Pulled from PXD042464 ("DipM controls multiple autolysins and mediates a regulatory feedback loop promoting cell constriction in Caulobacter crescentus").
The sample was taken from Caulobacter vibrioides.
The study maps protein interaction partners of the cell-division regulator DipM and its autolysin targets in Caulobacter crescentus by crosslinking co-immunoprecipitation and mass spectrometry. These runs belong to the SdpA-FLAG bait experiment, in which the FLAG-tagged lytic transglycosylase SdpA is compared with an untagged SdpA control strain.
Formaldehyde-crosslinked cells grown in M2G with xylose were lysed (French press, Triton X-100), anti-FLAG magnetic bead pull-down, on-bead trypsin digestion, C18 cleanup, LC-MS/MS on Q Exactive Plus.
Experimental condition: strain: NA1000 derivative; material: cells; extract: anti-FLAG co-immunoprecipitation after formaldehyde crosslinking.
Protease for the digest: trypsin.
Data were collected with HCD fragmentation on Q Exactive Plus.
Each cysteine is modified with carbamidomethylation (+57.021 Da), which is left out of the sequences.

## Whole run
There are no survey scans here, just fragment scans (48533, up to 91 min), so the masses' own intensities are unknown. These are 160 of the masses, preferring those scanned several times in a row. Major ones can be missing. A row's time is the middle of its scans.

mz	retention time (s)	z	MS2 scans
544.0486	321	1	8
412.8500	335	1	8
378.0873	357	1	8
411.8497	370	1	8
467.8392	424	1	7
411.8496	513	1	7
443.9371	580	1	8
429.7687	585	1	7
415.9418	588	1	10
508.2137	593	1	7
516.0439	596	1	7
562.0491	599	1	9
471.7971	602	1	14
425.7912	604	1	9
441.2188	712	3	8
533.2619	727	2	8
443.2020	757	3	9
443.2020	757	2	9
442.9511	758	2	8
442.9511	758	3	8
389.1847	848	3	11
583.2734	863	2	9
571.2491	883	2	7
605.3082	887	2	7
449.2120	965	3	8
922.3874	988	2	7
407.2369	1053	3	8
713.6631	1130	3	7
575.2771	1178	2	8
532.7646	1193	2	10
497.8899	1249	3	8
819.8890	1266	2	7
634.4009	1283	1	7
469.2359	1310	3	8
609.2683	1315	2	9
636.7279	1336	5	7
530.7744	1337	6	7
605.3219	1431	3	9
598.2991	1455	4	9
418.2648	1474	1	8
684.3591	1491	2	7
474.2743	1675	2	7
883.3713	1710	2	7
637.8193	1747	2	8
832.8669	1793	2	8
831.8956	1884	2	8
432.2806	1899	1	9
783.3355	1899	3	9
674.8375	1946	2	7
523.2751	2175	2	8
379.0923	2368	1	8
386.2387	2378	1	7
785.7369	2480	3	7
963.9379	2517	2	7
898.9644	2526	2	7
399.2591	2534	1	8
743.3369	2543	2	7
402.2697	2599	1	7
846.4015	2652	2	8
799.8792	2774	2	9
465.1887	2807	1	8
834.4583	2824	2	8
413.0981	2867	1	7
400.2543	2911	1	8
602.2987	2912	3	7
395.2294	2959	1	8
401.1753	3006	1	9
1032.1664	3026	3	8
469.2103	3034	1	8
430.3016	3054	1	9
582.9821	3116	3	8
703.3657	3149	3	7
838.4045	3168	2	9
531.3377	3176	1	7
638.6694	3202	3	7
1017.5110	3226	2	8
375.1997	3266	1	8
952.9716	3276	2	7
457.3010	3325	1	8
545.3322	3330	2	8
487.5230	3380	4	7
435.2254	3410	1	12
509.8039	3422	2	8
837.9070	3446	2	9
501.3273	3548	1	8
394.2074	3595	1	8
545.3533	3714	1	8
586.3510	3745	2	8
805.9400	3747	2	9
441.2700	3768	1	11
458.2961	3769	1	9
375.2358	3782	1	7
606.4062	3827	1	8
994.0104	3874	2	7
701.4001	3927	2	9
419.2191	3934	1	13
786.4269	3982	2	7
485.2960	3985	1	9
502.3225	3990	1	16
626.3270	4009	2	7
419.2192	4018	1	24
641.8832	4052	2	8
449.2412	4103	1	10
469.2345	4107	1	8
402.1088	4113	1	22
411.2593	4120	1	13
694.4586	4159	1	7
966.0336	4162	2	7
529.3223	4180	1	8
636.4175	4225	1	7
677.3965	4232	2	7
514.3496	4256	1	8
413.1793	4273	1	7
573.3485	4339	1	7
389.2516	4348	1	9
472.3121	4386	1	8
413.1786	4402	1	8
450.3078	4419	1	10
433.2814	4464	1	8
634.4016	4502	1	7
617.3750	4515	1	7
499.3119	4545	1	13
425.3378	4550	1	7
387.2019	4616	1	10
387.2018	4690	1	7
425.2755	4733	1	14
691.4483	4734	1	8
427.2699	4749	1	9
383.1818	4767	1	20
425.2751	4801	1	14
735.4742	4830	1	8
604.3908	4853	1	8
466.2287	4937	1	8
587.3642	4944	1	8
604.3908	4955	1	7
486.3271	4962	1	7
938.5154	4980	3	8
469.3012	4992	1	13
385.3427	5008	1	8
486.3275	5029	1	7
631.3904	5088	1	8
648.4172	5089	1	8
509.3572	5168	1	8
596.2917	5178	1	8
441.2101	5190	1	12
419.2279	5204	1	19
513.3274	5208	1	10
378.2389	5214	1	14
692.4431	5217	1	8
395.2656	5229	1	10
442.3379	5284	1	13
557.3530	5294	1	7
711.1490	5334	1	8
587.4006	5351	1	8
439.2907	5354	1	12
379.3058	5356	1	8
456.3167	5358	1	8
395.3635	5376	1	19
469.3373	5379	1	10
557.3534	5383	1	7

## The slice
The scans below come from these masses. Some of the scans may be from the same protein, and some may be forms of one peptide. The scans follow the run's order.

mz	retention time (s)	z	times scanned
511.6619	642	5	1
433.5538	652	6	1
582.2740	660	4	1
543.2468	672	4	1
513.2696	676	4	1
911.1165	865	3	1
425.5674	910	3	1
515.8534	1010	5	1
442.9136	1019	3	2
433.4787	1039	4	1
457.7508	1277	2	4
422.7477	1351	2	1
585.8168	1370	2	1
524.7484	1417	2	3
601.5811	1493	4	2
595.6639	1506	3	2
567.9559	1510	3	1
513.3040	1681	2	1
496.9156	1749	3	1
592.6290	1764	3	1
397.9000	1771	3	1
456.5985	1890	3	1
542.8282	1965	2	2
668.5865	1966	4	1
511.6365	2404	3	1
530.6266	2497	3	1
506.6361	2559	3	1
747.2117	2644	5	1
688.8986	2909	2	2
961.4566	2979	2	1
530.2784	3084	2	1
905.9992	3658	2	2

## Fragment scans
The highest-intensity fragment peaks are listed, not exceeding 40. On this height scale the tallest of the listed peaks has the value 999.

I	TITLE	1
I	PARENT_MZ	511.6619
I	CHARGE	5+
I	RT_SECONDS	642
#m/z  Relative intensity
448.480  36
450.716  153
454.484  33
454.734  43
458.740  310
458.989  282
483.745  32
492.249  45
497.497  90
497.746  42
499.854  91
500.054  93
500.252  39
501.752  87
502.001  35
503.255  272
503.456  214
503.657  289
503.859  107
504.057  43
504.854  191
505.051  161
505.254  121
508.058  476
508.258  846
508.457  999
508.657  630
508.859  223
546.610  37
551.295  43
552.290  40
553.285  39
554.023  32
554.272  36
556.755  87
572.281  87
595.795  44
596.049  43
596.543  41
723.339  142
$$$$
Candidate: APRPEGDRPRGPRPDGDRPQGDR (about even)
From: Translation initiation factor IF-2 (infB, Q9AC25), if the peptide is right
Peaks accounted for: 450.716: y8^2+, 508.058: prec-H2O^5+, 508.258: prec-NH3^5+, 508.457: prec-NH3^5+ M+1, 508.657: prec-NH3^5+ M+2, 508.859: prec-NH3^5+ M+3, 551.295: b5, 552.290: b15^3+, 554.272: y5-H2O, 556.755: y10^2+, 572.281: y5, 723.339: b7

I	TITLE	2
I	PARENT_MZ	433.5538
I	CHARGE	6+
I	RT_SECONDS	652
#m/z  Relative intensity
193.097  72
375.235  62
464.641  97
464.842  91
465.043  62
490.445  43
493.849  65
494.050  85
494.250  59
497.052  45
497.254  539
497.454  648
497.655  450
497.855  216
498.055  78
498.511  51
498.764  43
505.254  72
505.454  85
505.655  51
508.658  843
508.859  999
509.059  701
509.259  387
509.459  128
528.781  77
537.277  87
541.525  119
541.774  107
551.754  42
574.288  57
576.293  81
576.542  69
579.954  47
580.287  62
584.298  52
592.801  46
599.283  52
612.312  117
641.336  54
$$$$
Candidate: GGYRGDRPQGDRPQGDRPQQTVR (highly likely)
From: Translation initiation factor IF-2 (infB, Q9AC25)
Peaks accounted for: 375.235: y3, 528.781: y9^2+, 537.277: y14^3+, 584.298: y10-NH3^2+, 612.312: y16^3+, 641.336: y11^2+

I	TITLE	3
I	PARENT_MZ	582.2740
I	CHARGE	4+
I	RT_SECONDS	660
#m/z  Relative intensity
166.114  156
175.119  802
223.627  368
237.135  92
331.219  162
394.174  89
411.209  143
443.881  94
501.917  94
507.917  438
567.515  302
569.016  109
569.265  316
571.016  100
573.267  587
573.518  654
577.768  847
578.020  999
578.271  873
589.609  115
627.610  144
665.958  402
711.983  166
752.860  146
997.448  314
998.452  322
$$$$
Candidate: SAPRPGGGAMDRRPDEDDDRR (highly likely)
From: Translation initiation factor IF-2 (infB, Q9AC25)
Peaks accounted for: 166.114: y2^2+, 175.119: y1, 223.627: y3^2+, 331.219: y2, 394.174: y6-H2O^2+, 443.881: y10^3+, 507.917: b15^3+, 577.768: prec-H2O^4+, 578.020: prec-NH3^4+, 578.271: prec-NH3^4+ M+1, 627.610: b18^3+, 665.958: b19^3+, 752.860: b15-NH3^2+, 997.448: b11, 998.452: b11 M+1

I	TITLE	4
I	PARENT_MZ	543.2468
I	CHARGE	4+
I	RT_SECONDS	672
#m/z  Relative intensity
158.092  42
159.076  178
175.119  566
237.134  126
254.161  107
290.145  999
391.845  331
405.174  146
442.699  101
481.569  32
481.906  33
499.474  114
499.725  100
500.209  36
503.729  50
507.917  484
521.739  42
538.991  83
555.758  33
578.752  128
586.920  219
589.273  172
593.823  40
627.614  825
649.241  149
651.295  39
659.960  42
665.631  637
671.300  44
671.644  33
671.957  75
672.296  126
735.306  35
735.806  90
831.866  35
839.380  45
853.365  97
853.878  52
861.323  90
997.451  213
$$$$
Against scan 3, the neutral mass is about 156.11 Da lighter. Shared peaks include scan 3's b11, b15^3+, b18^3+ and y1. Shifted by that mass, divided by the ion's charge: that scan's y10^3+ to 391.845 (y9^3+ here).
Candidate: SAPRPGGGAMDRRPDEDDDR (highly likely)
From: Translation initiation factor IF-2 (infB, Q9AC25)
Peaks accounted for: 158.092: y1-NH3, 159.076: b2, 175.119: y1, 254.161: internal PR, 290.145: y2, 391.845: y9^3+, 405.174: y3, 500.209: y8-H2O^2+, 503.729: y18^4+, 507.917: b15^3+, 538.991: prec-NH3^4+, 578.752: y9-NH3^2+, 586.920: y16^3+, 589.273: b17^3+, 627.614: b18^3+, 649.241: y5, 671.300: y18^3+, 861.323: y7, 997.451: b11

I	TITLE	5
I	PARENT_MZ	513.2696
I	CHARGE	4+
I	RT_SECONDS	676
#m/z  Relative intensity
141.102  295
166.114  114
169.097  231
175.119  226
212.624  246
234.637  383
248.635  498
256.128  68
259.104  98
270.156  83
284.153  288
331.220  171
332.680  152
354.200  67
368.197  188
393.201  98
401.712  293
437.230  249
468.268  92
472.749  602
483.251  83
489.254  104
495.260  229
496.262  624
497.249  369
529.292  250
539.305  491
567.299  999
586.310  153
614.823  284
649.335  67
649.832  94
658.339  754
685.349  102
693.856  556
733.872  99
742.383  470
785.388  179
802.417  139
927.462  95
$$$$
Candidate: TRTHAPASGNLAAPSSAERR (almost certain)
From: Translation initiation factor IF-2 (infB, Q9AC25)
Peaks accounted for: 141.102: internal AP-CO, 166.114: y2^2+, 169.097: internal AP, 175.119: y1, 248.635: b4^2+, 256.128: internal PAS, 259.104: internal SGN, 284.153: b5^2+, 331.220: y2, 332.680: b6^2+, 368.197: b7^2+, 401.712: y7^2+, 437.230: y8^2+, 468.268: a4, 472.749: y9^2+, 495.260: y15^3+, 496.262: b4, 497.249: b10^2+, 529.292: y10^2+, 539.305: a5, 567.299: b5, 586.310: y11^2+, 614.823: y12^2+, 649.335: y13-H2O^2+, 649.832: y13-H2O^2+ M+1, 658.339: y13^2+, 685.349: y14-NH3^2+, 693.856: y14^2+, 733.872: y15-NH3^2+, 742.383: y15^2+, 785.388: y7-NH3, 802.417: y7, 927.462: y9-NH3

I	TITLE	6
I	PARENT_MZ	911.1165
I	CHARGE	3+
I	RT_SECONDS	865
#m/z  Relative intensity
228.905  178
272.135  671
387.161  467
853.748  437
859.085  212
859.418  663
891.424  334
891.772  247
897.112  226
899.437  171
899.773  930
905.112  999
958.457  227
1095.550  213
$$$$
Candidate: RDDRPSTTTYRPAPQGDRPFNQR (about even)
From: Translation initiation factor IF-2 (infB, Q9AC25), if the peptide is right
Peaks accounted for: 272.135: b2, 387.161: b3, 859.085: y22^3+, 891.424: b16-H2O^2+, 905.112: prec-H2O^3+

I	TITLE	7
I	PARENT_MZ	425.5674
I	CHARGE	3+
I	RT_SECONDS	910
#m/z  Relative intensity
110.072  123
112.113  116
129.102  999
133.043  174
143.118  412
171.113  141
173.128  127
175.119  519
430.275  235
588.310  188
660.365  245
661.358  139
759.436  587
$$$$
Candidate: VAGCKVTEGVVR (almost certain)
From: Translation initiation factor IF-2 (infB, Q9AC25)
Peaks accounted for: 133.043: C(cam) immonium, 143.118: a2, 171.113: b2, 175.119: y1, 430.275: y4, 588.310: y11^2+, 660.365: y6, 759.436: y7

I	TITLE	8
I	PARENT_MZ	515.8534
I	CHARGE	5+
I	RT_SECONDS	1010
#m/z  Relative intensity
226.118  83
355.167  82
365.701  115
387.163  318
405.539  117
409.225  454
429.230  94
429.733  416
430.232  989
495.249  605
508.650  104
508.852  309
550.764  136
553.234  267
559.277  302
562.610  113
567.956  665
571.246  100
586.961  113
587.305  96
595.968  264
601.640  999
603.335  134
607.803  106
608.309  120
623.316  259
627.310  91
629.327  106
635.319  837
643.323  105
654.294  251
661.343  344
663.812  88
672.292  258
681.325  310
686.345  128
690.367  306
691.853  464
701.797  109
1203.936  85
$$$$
Candidate: DDRPSTTTYRPAPQGDRPFNQR (almost certain)
From: Translation initiation factor IF-2 (infB, Q9AC25)
Peaks accounted for: 226.118: internal PQ, 387.163: b3, 405.539: y10^3+, 409.225: y6^2+, 495.249: y8^2+, 550.764: y9-NH3^2+, 553.234: b5-H2O, 559.277: y9^2+, 567.956: y14^3+, 571.246: b5, 601.640: y15^3+, 607.803: y10^2+, 608.309: y10^2+ M+1, 635.319: y16^3+, 643.323: y11^2+, 661.343: y5, 672.292: b6, 681.325: b12^2+, 691.853: y12^2+

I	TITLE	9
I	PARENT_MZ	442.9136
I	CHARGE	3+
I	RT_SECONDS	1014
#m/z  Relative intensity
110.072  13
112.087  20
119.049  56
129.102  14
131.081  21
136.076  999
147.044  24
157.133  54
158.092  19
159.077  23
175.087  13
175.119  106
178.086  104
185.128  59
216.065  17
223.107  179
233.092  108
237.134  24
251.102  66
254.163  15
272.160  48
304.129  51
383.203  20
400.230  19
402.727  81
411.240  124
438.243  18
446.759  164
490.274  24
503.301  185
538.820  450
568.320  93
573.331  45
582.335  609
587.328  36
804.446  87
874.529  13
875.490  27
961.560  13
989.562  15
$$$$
Candidate: YSALAPRPAPGAR (almost certain)
From: Translation initiation factor IF-2 (infB, Q9AC25)
Peaks accounted for: 112.087: R-NH3 immonium, 131.081: internal SA-CO, 136.076: Y immonium, 157.133: internal AL-CO, 158.092: y1-NH3, 159.077: internal SA, 175.119: y1, 185.128: internal AL, 223.107: a2, 233.092: b2-H2O, 251.102: b2, 254.163: internal PR, 272.160: internal SAL, 304.129: b3-H2O, 383.203: y4-NH3, 400.230: y4, 402.727: y8-NH3^2+, 411.240: y8^2+, 438.243: y9-NH3^2+, 446.759: y9^2+, 503.301: y10^2+, 538.820: y11^2+, 568.320: y6, 573.331: y12-H2O^2+, 582.335: y12^2+, 804.446: y8-NH3, 875.490: y9-NH3

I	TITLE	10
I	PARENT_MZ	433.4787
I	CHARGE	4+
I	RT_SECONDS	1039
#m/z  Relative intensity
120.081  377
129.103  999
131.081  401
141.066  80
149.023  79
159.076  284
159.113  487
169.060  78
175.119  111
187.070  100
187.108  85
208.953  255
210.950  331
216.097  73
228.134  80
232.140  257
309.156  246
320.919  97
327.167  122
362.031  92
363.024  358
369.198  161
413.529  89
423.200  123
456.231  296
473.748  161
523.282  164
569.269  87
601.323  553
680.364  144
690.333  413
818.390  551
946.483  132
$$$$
Candidate: QGSVSAGVVKQSFSHGR (almost certain)
From: Translation initiation factor IF-2 (infB, Q9AC25)
Peaks accounted for: 120.081: F immonium, 131.081: internal SA-CO, 141.066: internal SA-H2O, 159.076: internal SA, 159.113: internal SV-CO, 169.060: b2-NH3, 175.119: y1, 187.108: internal SV, 216.097: internal QS, 228.134: internal AGV, 232.140: y2, 369.198: y3, 456.231: y4, 473.748: y8^2+, 523.282: y9^2+, 569.269: b7-H2O, 601.323: y11^2+, 680.364: y13^2+, 690.333: y6, 818.390: y7, 946.483: y8

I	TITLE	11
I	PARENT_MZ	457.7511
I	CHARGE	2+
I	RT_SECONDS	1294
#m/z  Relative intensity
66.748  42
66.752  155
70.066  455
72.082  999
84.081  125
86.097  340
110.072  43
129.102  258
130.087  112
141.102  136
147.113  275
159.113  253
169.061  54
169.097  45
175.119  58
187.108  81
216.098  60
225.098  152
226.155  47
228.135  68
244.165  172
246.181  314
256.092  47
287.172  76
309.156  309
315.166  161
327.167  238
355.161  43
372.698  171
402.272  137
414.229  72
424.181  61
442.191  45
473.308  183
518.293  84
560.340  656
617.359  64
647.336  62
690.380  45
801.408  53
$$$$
Candidate: [-17.0265]-QGSVSAGVVK (almost certain)
From: Translation initiation factor IF-2 (infB, Q9AC25)
Peaks accounted for: 72.082: V immonium, 84.081: K-NH3 immonium, 129.102: y1-H2O, 130.087: y1-NH3, 147.113: y1, 159.113: internal SV-CO, 169.061: b2, 169.097: internal SV-H2O, 187.108: internal SV, 216.098: internal SAG, 228.135: internal AGV, 246.181: y2, 256.092: b3, 315.166: internal VSAG, 327.167: a4, 355.161: b4, 402.272: y4, 424.181: b5-H2O, 442.191: b5, 473.308: y5, 560.340: y6

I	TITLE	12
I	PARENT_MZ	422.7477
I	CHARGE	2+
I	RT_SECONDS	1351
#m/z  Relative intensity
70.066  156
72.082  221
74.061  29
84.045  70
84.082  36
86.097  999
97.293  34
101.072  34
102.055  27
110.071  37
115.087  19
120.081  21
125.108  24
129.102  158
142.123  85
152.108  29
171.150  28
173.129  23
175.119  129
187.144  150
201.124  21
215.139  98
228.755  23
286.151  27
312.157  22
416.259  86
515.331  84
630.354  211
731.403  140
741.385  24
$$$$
Candidate: LTDVLQR (almost certain)
From: Phosphoribosyl-ATP pyrophosphatase (hisE, B8GW16)
Peaks accounted for: 72.082: V immonium, 74.061: T immonium, 84.045: Q-NH3 immonium, 86.097: L/I immonium, 101.072: Q immonium, 175.119: y1, 187.144: a2, 215.139: b2, 286.151: y2-NH3, 312.157: b3-H2O, 416.259: y3, 515.331: y4, 630.354: y5, 731.403: y6

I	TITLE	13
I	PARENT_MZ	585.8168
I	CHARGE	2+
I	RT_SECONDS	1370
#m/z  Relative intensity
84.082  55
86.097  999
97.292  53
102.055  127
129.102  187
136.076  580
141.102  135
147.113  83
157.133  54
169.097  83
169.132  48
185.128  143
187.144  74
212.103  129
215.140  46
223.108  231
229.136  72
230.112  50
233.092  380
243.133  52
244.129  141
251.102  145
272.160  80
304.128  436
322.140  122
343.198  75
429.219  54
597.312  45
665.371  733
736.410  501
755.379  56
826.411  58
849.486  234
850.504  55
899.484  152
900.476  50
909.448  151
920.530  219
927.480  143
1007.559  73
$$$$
Candidate: YSALAPRPAPGA (almost certain)
From: Translation initiation factor IF-2 (infB, Q9AC25)
Peaks accounted for: 86.097: L/I immonium, 136.076: Y immonium, 141.102: internal AP-CO, 157.133: internal AL-CO, 169.097: internal AP, 185.128: internal AL, 223.108: a2, 233.092: b2-H2O, 244.129: y3, 251.102: b2, 272.160: internal SAL, 304.128: b3-H2O, 322.140: b3, 343.198: internal SALA, 665.371: y7, 736.410: y8, 849.486: y9, 920.530: y10, 1007.559: y11

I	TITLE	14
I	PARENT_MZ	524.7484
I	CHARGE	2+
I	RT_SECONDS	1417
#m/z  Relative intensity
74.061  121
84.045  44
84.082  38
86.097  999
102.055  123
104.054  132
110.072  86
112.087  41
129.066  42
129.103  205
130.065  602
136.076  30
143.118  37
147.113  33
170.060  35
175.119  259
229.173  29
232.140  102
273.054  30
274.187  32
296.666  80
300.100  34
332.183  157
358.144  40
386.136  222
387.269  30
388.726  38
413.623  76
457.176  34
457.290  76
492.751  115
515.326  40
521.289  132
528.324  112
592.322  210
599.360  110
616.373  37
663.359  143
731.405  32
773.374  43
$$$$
Candidate: unknown

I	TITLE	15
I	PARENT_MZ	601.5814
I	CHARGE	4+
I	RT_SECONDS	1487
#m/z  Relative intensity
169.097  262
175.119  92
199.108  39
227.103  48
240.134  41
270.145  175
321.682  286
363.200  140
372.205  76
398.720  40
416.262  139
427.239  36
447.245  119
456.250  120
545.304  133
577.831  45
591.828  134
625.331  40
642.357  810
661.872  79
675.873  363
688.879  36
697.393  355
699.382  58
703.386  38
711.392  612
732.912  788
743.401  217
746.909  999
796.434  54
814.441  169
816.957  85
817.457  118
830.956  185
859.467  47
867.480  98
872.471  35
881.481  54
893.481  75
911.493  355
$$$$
Candidate: GPGGPPRGPRPGVPAAAPATPEIQR (highly likely)
From: Translation initiation factor IF-2 (infB, Q9AC25)
Peaks accounted for: 169.097: internal PA, 175.119: y1, 199.108: internal TP, 227.103: internal PE, 240.134: internal PAA, 270.145: internal PAT, 321.682: y5^2+, 363.200: y6-H2O^2+, 372.205: y6^2+, 398.720: y7-H2O^2+, 416.262: y3, 427.239: b14^3+, 447.245: y8-H2O^2+, 456.250: y8^2+, 545.304: y4, 591.828: b13^2+, 625.331: y5-NH3, 642.357: y5, 675.873: b15^2+, 711.392: b16^2+, 743.401: y6, 746.909: b17^2+, 796.434: y7-H2O, 814.441: y7, 830.956: b19^2+, 872.471: b20-H2O^2+, 881.481: b20^2+, 893.481: y8-H2O, 911.493: y8

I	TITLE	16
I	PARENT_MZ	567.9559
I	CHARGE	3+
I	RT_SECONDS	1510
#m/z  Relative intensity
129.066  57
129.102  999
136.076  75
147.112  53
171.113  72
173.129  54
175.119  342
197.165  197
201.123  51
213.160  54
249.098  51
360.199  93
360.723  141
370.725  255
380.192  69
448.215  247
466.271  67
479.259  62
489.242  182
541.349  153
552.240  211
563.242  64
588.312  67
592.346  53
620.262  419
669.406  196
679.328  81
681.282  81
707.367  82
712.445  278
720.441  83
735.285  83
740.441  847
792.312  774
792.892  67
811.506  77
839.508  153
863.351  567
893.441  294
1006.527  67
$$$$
Candidate: GRLTIQAVAGDGDSADR (almost certain)
From: Translation initiation factor IF-2 (infB, Q9AC25)
Peaks accounted for: 129.066: internal AG, 171.113: internal AV, 175.119: y1, 370.725: b7^2+, 448.215: y4, 541.349: b5, 563.242: y5, 620.262: y6, 669.406: b6, 679.328: y14-H2O^2+, 712.445: a7, 735.285: y7, 740.441: b7, 792.312: y8, 839.508: b8, 863.351: y9

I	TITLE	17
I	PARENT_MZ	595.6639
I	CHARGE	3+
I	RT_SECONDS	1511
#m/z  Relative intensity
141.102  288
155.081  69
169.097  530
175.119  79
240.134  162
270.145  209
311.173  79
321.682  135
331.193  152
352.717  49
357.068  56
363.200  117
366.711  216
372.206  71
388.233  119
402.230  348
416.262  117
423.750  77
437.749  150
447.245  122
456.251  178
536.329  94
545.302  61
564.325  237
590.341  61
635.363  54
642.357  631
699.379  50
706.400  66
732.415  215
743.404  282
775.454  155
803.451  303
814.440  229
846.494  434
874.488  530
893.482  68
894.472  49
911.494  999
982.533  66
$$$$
Compared with scan 15, the neutral mass is about 618.33 Da lighter. Shared peaks include that scan's y4, y5, y5^2+, y6, y6^2+, y7, y8 and y8^2+. Shifted by that mass, divided by the ion's charge: that scan's b15^2+ to 366.711 (b8^2+ here), b16^2+ to 402.230 (b9^2+ here), b17^2+ to 437.749 (b10^2+ here).
Candidate: GPRPGVPAAAPATPEIQR (almost certain)
From: Translation initiation factor IF-2 (infB, Q9AC25)
Peaks accounted for: 141.102: internal PA-CO, 155.081: b2, 169.097: internal PA, 175.119: y1, 240.134: internal PAA, 270.145: internal PAT, 311.173: internal PAAA, 321.682: y5^2+, 331.193: b7^2+, 363.200: y6-H2O^2+, 366.711: b8^2+, 372.206: y6^2+, 402.230: b9^2+, 416.262: y3, 437.749: b10^2+, 447.245: b5-H2O, 456.251: y8^2+, 536.329: a6, 545.302: y4, 564.325: b6, 642.357: y5, 732.415: b8, 743.404: y6, 775.454: a9, 803.451: b9, 814.440: y7, 846.494: a10, 874.488: b10, 893.482: y8-H2O, 894.472: y8-NH3, 911.494: y8, 982.533: y9

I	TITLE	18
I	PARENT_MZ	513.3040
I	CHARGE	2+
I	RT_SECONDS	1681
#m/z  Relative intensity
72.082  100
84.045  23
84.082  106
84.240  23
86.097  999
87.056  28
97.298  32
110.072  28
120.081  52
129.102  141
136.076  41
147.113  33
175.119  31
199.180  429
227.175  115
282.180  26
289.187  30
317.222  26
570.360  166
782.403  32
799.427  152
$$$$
Candidate: LLNDPALAAK (highly likely)
From: Phosphoribosyl-ATP pyrophosphatase (hisE, B8GW16)
Peaks accounted for: 84.082: K-NH3 immonium, 86.097: L/I immonium, 87.056: N immonium, 129.102: y1-H2O, 147.113: y1, 199.180: a2, 227.175: b2, 282.180: internal PAL, 289.187: y3, 570.360: y6, 782.403: y8-NH3, 799.427: y8

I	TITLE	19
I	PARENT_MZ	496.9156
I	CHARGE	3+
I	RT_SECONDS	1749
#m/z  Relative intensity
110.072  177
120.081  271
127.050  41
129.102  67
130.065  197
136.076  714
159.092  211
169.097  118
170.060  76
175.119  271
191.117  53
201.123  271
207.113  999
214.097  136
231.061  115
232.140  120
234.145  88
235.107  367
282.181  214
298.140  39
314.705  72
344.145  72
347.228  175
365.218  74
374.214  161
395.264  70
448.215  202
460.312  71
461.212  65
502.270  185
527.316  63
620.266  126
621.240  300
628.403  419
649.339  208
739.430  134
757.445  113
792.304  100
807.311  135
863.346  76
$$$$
Compared with scan 16, this peptide measures about 213.12 Da lighter. Shared peaks include scan 16's y1, y4, y6, y8 and y9. Moved by the same mass: scan 16's b7 to 527.316 (b5 here).
Candidate: LTIQAVAGDGDSADR (highly likely)
From: Translation initiation factor IF-2 (infB, Q9AC25)
Peaks accounted for: 175.119: y1, 448.215: y4, 527.316: b5, 620.266: y6, 792.304: y8, 863.346: y9
Apparently also in the isolation window: AYEPAILSK, 2+, precursor 496.28. Ions: 234.145: y2, 235.107: b2, 347.228: y3, 460.312: y4, 628.403: y6, 757.445: y7

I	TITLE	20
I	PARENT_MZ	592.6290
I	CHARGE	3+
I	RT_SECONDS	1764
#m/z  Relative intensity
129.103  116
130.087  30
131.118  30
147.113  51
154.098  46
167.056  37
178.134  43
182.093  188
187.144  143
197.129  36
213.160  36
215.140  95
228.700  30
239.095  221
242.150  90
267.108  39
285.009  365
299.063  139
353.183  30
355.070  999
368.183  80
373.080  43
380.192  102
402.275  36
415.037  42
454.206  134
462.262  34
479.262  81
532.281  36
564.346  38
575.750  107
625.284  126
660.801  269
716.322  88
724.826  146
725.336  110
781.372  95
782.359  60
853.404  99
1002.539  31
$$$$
Candidate: LTIQAVAGDGDSADRMR (almost certain)
From: Translation initiation factor IF-2 (infB, Q9AC25)
Peaks accounted for: 187.144: a2, 197.129: b2-H2O, 215.140: b2, 242.150: internal AVA, 368.183: y6^2+, 454.206: y8^2+, 462.262: y3, 575.750: y11^2+, 625.284: y12^2+, 660.801: y13^2+, 716.322: y14-NH3^2+, 724.826: y14^2+, 781.372: y15^2+

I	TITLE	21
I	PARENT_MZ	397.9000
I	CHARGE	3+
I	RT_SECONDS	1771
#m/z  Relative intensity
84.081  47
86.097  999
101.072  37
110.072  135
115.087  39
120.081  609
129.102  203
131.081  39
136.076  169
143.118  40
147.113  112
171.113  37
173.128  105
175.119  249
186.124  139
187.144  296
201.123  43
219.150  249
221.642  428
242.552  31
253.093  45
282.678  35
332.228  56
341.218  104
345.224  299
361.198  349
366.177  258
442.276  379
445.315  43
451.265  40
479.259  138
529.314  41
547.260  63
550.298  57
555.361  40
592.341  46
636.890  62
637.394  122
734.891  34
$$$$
Candidate: LDHILASPGLR (almost certain)
From: Exodeoxyribonuclease III (CCNA_03821, A0A0H3CG43)
Peaks accounted for: 86.097: L/I immonium, 110.072: H immonium, 143.118: internal GL-CO, 171.113: internal GL, 175.119: y1, 201.123: a2, 221.642: y4^2+, 253.093: internal DH, 345.224: y3, 366.177: b3, 442.276: y4, 451.265: a4, 479.259: b4, 529.314: y5, 592.341: b5

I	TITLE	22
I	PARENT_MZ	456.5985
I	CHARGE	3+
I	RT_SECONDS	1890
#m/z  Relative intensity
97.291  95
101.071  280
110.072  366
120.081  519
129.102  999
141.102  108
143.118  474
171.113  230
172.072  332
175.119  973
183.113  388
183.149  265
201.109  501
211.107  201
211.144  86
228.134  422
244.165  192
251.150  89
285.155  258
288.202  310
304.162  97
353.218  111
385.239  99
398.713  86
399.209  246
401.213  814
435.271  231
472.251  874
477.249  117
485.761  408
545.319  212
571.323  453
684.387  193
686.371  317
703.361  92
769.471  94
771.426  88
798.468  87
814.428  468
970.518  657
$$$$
Candidate: AKLHFSLVAPER (almost certain)
From: ATP synthase epsilon chain (atpC, Q9A2W1)
Peaks accounted for: 110.072: H immonium, 120.081: F immonium, 143.118: internal VA-CO, 171.113: internal VA, 175.119: y1, 183.113: b2-NH3, 201.109: y3^2+, 251.150: internal LH, 304.162: y2, 401.213: y3, 472.251: y4, 571.323: y5, 684.387: b6, 771.426: y7

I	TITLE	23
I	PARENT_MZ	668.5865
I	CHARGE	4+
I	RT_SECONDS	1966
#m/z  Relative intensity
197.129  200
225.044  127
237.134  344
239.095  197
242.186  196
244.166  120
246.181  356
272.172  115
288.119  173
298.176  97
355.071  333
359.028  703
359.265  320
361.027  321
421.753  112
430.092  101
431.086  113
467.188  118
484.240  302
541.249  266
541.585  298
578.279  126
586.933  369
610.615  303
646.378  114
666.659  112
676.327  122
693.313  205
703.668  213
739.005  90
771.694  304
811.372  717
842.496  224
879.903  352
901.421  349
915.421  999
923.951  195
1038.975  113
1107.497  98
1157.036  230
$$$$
Candidate: VHDDVREWERPSDHAPVTADLKV (highly likely)
From: Exodeoxyribonuclease III (CCNA_03821, A0A0H3CG43)
Peaks accounted for: 197.129: internal PV, 237.134: b2, 242.186: internal LK, 246.181: y2, 288.119: internal TAD, 298.176: internal PVT, 359.265: y3, 421.753: y8^2+, 467.188: b4, 484.240: internal PVTAD, 541.249: b13^3+, 541.585: b13^3+ M+1, 586.933: b14^3+, 610.615: b15^3+, 646.378: y6, 771.694: b20^3+, 811.372: b13^2+, 842.496: y8, 879.903: b14^2+, 915.421: b15^2+, 1157.036: b20^2+

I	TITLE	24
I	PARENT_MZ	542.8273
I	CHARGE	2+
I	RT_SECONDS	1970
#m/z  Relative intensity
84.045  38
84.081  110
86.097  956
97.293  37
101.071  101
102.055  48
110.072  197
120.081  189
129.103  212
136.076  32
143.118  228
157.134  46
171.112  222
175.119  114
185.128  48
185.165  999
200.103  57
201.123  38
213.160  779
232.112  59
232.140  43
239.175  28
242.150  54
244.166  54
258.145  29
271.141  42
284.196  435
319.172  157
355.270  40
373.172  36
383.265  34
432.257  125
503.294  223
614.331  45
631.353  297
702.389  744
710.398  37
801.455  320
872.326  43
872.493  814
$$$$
Candidate: LVAVAQAISGR (almost certain)
From: Citrate lyase beta chain/citryl-CoA lyase subunit (CCNA_03774, A0A0H3CCF9)
Peaks accounted for: 84.045: Q-NH3 immonium, 86.097: L/I immonium, 101.071: Q immonium, 143.118: internal VA-CO, 157.134: internal AI-CO, 171.112: internal VA, 175.119: y1, 185.128: internal AI, 185.165: a2, 200.103: internal AQ, 201.123: internal IS, 213.160: b2, 232.140: y2, 242.150: internal AVA, 258.145: internal ISG, 271.141: internal AQA, 284.196: b3, 319.172: y3, 355.270: a4, 383.265: b4, 432.257: y4, 503.294: y5, 614.331: y6-NH3, 631.353: y6, 702.389: y7, 801.455: y8, 872.493: y9

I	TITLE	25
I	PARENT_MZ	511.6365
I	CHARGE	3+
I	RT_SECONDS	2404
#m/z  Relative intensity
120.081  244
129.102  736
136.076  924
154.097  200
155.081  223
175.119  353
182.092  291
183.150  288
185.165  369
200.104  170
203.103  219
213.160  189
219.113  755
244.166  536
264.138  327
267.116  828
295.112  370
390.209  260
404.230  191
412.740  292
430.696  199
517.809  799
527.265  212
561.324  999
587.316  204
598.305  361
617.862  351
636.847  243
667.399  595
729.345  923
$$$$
Candidate: QAVLSPLPLGPERR (highly likely)
From: Pentapeptide repeat protein (CCNA_02342, A0A0H3CBU5)
Peaks accounted for: 175.119: y1, 182.092: b2-H2O, 200.104: b2, 404.230: y7-NH3^2+, 412.740: y7^2+, 517.809: y9^2+, 561.324: y10^2+, 617.862: y11^2+, 667.399: y12^2+

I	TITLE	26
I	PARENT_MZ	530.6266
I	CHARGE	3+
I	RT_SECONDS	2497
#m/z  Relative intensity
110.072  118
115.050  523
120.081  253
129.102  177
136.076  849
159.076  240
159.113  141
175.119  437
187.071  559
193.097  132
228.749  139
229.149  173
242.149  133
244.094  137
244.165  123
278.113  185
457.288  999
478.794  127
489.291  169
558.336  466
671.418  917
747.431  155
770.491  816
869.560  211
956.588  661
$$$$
Candidate: GGEGGYLSVVLTPGKR (almost certain)
From: Pilus assembly protein CpaB (cpaB, A0A0H3CC71)
Peaks accounted for: 115.050: b2, 136.076: Y immonium, 159.076: internal GE-CO, 175.119: y1, 187.071: internal GE, 229.149: y4^2+, 244.094: b3, 278.113: internal GGY, 457.288: y4, 478.794: y9^2+, 558.336: y5, 671.418: y6, 770.491: y7, 869.560: y8, 956.588: y9

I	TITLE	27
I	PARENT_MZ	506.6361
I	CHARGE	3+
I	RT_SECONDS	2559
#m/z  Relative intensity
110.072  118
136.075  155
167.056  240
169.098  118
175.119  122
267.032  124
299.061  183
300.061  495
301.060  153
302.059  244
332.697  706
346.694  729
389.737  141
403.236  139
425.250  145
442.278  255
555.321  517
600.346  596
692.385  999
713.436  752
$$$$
Compared with scan 21, this peptide measures about 326.21 Da heavier. Shared peaks include that scan's y1 and y4. Shifted by that mass: scan 21's b3 to 692.385 (b6 here).
Candidate: GLRLDHILASPGLR (highly likely)
From: Exodeoxyribonuclease III (CCNA_03821, A0A0H3CG43)
Peaks accounted for: 110.072: H immonium, 175.119: y1, 346.694: b6^2+, 403.236: b7^2+, 425.250: y4-NH3, 442.278: y4, 555.321: b5, 600.346: y6, 692.385: b6, 713.436: y7

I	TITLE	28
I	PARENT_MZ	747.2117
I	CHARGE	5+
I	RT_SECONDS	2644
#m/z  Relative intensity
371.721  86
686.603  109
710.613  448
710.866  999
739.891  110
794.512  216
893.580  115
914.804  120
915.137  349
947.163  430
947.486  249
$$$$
Candidate: VVSKAPLVVPPDYALRPPAPGEPRPQELQPESAAR (about even)
From: Beta-barrel assembly machine (BAM) protein BamF (bamF, A0A0H3C6G4), if the peptide is right
Peaks accounted for: 739.891: y13^2+, 794.512: b8, 893.580: b9, 914.804: y25^3+, 915.137: y25^3+ M+1, 947.163: y26^3+

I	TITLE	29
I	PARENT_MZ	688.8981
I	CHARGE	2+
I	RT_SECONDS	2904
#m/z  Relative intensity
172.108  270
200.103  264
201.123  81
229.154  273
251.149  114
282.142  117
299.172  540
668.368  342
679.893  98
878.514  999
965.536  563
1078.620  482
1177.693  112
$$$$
Candidate: QAVLSPLPLGPER (highly likely)
From: Pentapeptide repeat protein (CCNA_02342, A0A0H3CBU5)
Peaks accounted for: 172.108: a2, 200.103: b2, 201.123: internal LS, 282.142: b3-NH3, 299.172: b3, 668.368: y6, 679.893: prec-H2O^2+, 878.514: y8, 965.536: y9, 1078.620: y10, 1177.693: y11

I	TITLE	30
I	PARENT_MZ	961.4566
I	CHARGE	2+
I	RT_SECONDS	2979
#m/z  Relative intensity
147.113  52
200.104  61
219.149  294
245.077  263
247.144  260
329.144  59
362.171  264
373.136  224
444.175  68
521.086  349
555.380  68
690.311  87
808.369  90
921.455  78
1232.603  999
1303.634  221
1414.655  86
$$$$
Candidate: FVDEQAPDVLCMQEIK (highly likely)
From: Exodeoxyribonuclease III (CCNA_03821, A0A0H3CG43)
Peaks accounted for: 147.113: y1, 200.104: internal QA, 219.149: a2, 245.077: internal DE, 247.144: b2, 329.144: internal EQA, 362.171: b3, 373.136: internal DEQ, 444.175: internal DEQA, 690.311: b6, 808.369: y6, 921.455: y7, 1232.603: y10, 1303.634: y11

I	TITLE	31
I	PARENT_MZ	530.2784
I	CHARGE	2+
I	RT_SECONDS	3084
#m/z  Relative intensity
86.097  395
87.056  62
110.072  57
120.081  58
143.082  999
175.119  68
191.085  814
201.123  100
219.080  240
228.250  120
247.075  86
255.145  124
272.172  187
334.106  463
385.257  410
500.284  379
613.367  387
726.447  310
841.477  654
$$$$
Candidate: SMDLLDLPR (almost certain)
From: Exodeoxyribonuclease III (CCNA_03821, A0A0H3CG43)
Peaks accounted for: 86.097: L/I immonium, 175.119: y1, 191.085: a2, 219.080: b2, 247.075: internal MD, 255.145: y2-NH3, 272.172: y2, 334.106: b3, 385.257: y3, 500.284: y4, 613.367: y5, 726.447: y6, 841.477: y7

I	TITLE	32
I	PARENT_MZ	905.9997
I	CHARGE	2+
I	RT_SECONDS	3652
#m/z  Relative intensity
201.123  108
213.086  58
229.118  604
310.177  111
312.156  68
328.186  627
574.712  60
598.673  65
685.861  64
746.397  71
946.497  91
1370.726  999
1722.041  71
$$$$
Candidate: EVVIPDVITVQELSNR (highly likely)
From: Translation initiation factor IF-2 (infB, Q9AC25)
Peaks accounted for: 201.123: a2, 213.086: internal PD, 229.118: b2, 310.177: b3-H2O, 312.156: internal PDV, 328.186: b3, 685.861: y12^2+, 946.497: y8, 1370.726: y12

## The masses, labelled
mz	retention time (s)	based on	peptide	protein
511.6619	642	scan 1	APRPEGDRPRGPRPDGDRPQGDR (uncertain)	infB, if the peptide is right
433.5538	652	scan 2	GGYRGDRPQGDRPQGDRPQQTVR	infB
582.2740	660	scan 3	SAPRPGGGAMDRRPDEDDDRR	infB
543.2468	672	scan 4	SAPRPGGGAMDRRPDEDDDR	infB
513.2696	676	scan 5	TRTHAPASGNLAAPSSAERR	infB
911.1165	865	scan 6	RDDRPSTTTYRPAPQGDRPFNQR (uncertain)	infB, if the peptide is right
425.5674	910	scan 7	VAGCKVTEGVVR	infB
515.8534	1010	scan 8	DDRPSTTTYRPAPQGDRPFNQR	infB
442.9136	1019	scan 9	YSALAPRPAPGAR	infB
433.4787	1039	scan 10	QGSVSAGVVKQSFSHGR	infB
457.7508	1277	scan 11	[-17.0265]-QGSVSAGVVK	infB
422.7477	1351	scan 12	LTDVLQR	hisE
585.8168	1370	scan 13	YSALAPRPAPGA	infB
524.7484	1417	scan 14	not assigned	-
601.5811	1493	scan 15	GPGGPPRGPRPGVPAAAPATPEIQR	infB
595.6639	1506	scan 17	GPRPGVPAAAPATPEIQR	infB
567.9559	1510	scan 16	GRLTIQAVAGDGDSADR	infB
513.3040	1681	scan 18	LLNDPALAAK	hisE
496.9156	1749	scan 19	LTIQAVAGDGDSADR	infB
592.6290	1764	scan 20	LTIQAVAGDGDSADRMR	infB
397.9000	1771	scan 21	LDHILASPGLR	Exodeoxyribonuclease III (A0A0H3CG43)
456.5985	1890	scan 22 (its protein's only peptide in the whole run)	AKLHFSLVAPER	atpC (rests on one peptide)
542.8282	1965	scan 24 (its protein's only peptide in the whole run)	LVAVAQAISGR	Citrate lyase beta chain/citryl-CoA lyase subunit (A0A0H3CCF9) (rests on one peptide)
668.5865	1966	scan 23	VHDDVREWERPSDHAPVTADLKV	Exodeoxyribonuclease III (A0A0H3CG43)
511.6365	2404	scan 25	QAVLSPLPLGPERR	Pentapeptide repeat protein (A0A0H3CBU5)
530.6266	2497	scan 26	GGEGGYLSVVLTPGKR	cpaB
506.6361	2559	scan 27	GLRLDHILASPGLR	Exodeoxyribonuclease III (A0A0H3CG43)
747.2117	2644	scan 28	VVSKAPLVVPPDYALRPPAPGEPRPQELQPESAAR (uncertain)	bamF, if the peptide is right
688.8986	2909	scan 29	QAVLSPLPLGPER	Pentapeptide repeat protein (A0A0H3CBU5)
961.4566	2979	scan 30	FVDEQAPDVLCMQEIK	Exodeoxyribonuclease III (A0A0H3CG43)
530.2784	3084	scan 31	SMDLLDLPR	Exodeoxyribonuclease III (A0A0H3CG43)
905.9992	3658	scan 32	EVVIPDVITVQELSNR	infB

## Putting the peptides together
- Scans 2, 3, 4, 5, 7, 8, 9, 10, 11, 13, 15, 16, 17, 19, 20 and 32: 16 peptides of Translation initiation factor IF-2 (infB, Q9AC25). These scans cover residues 22-38, 49-68, 215-236, 273-333, 337-357, 378-396, 425-440 and 930-941 of its 1009 residues. Scans 1 and 6 may belong here too.
- Scans 12 and 18: 2 peptides of Phosphoribosyl-ATP pyrophosphatase (hisE, B8GW16). These scans cover residues 5-11 and 32-41 of its 107 residues.
- Scans 21, 23, 27, 30 and 31: 5 peptides of Exodeoxyribonuclease III (CCNA_03821, A0A0H3CG43). These scans cover residues 23-38, 186-194, 220-233 and 246-268 of its 268 residues.
- Scans 25 and 29: 2 peptides of Pentapeptide repeat protein (CCNA_02342, A0A0H3CBU5). These scans cover residues 346-359 of its 421 residues.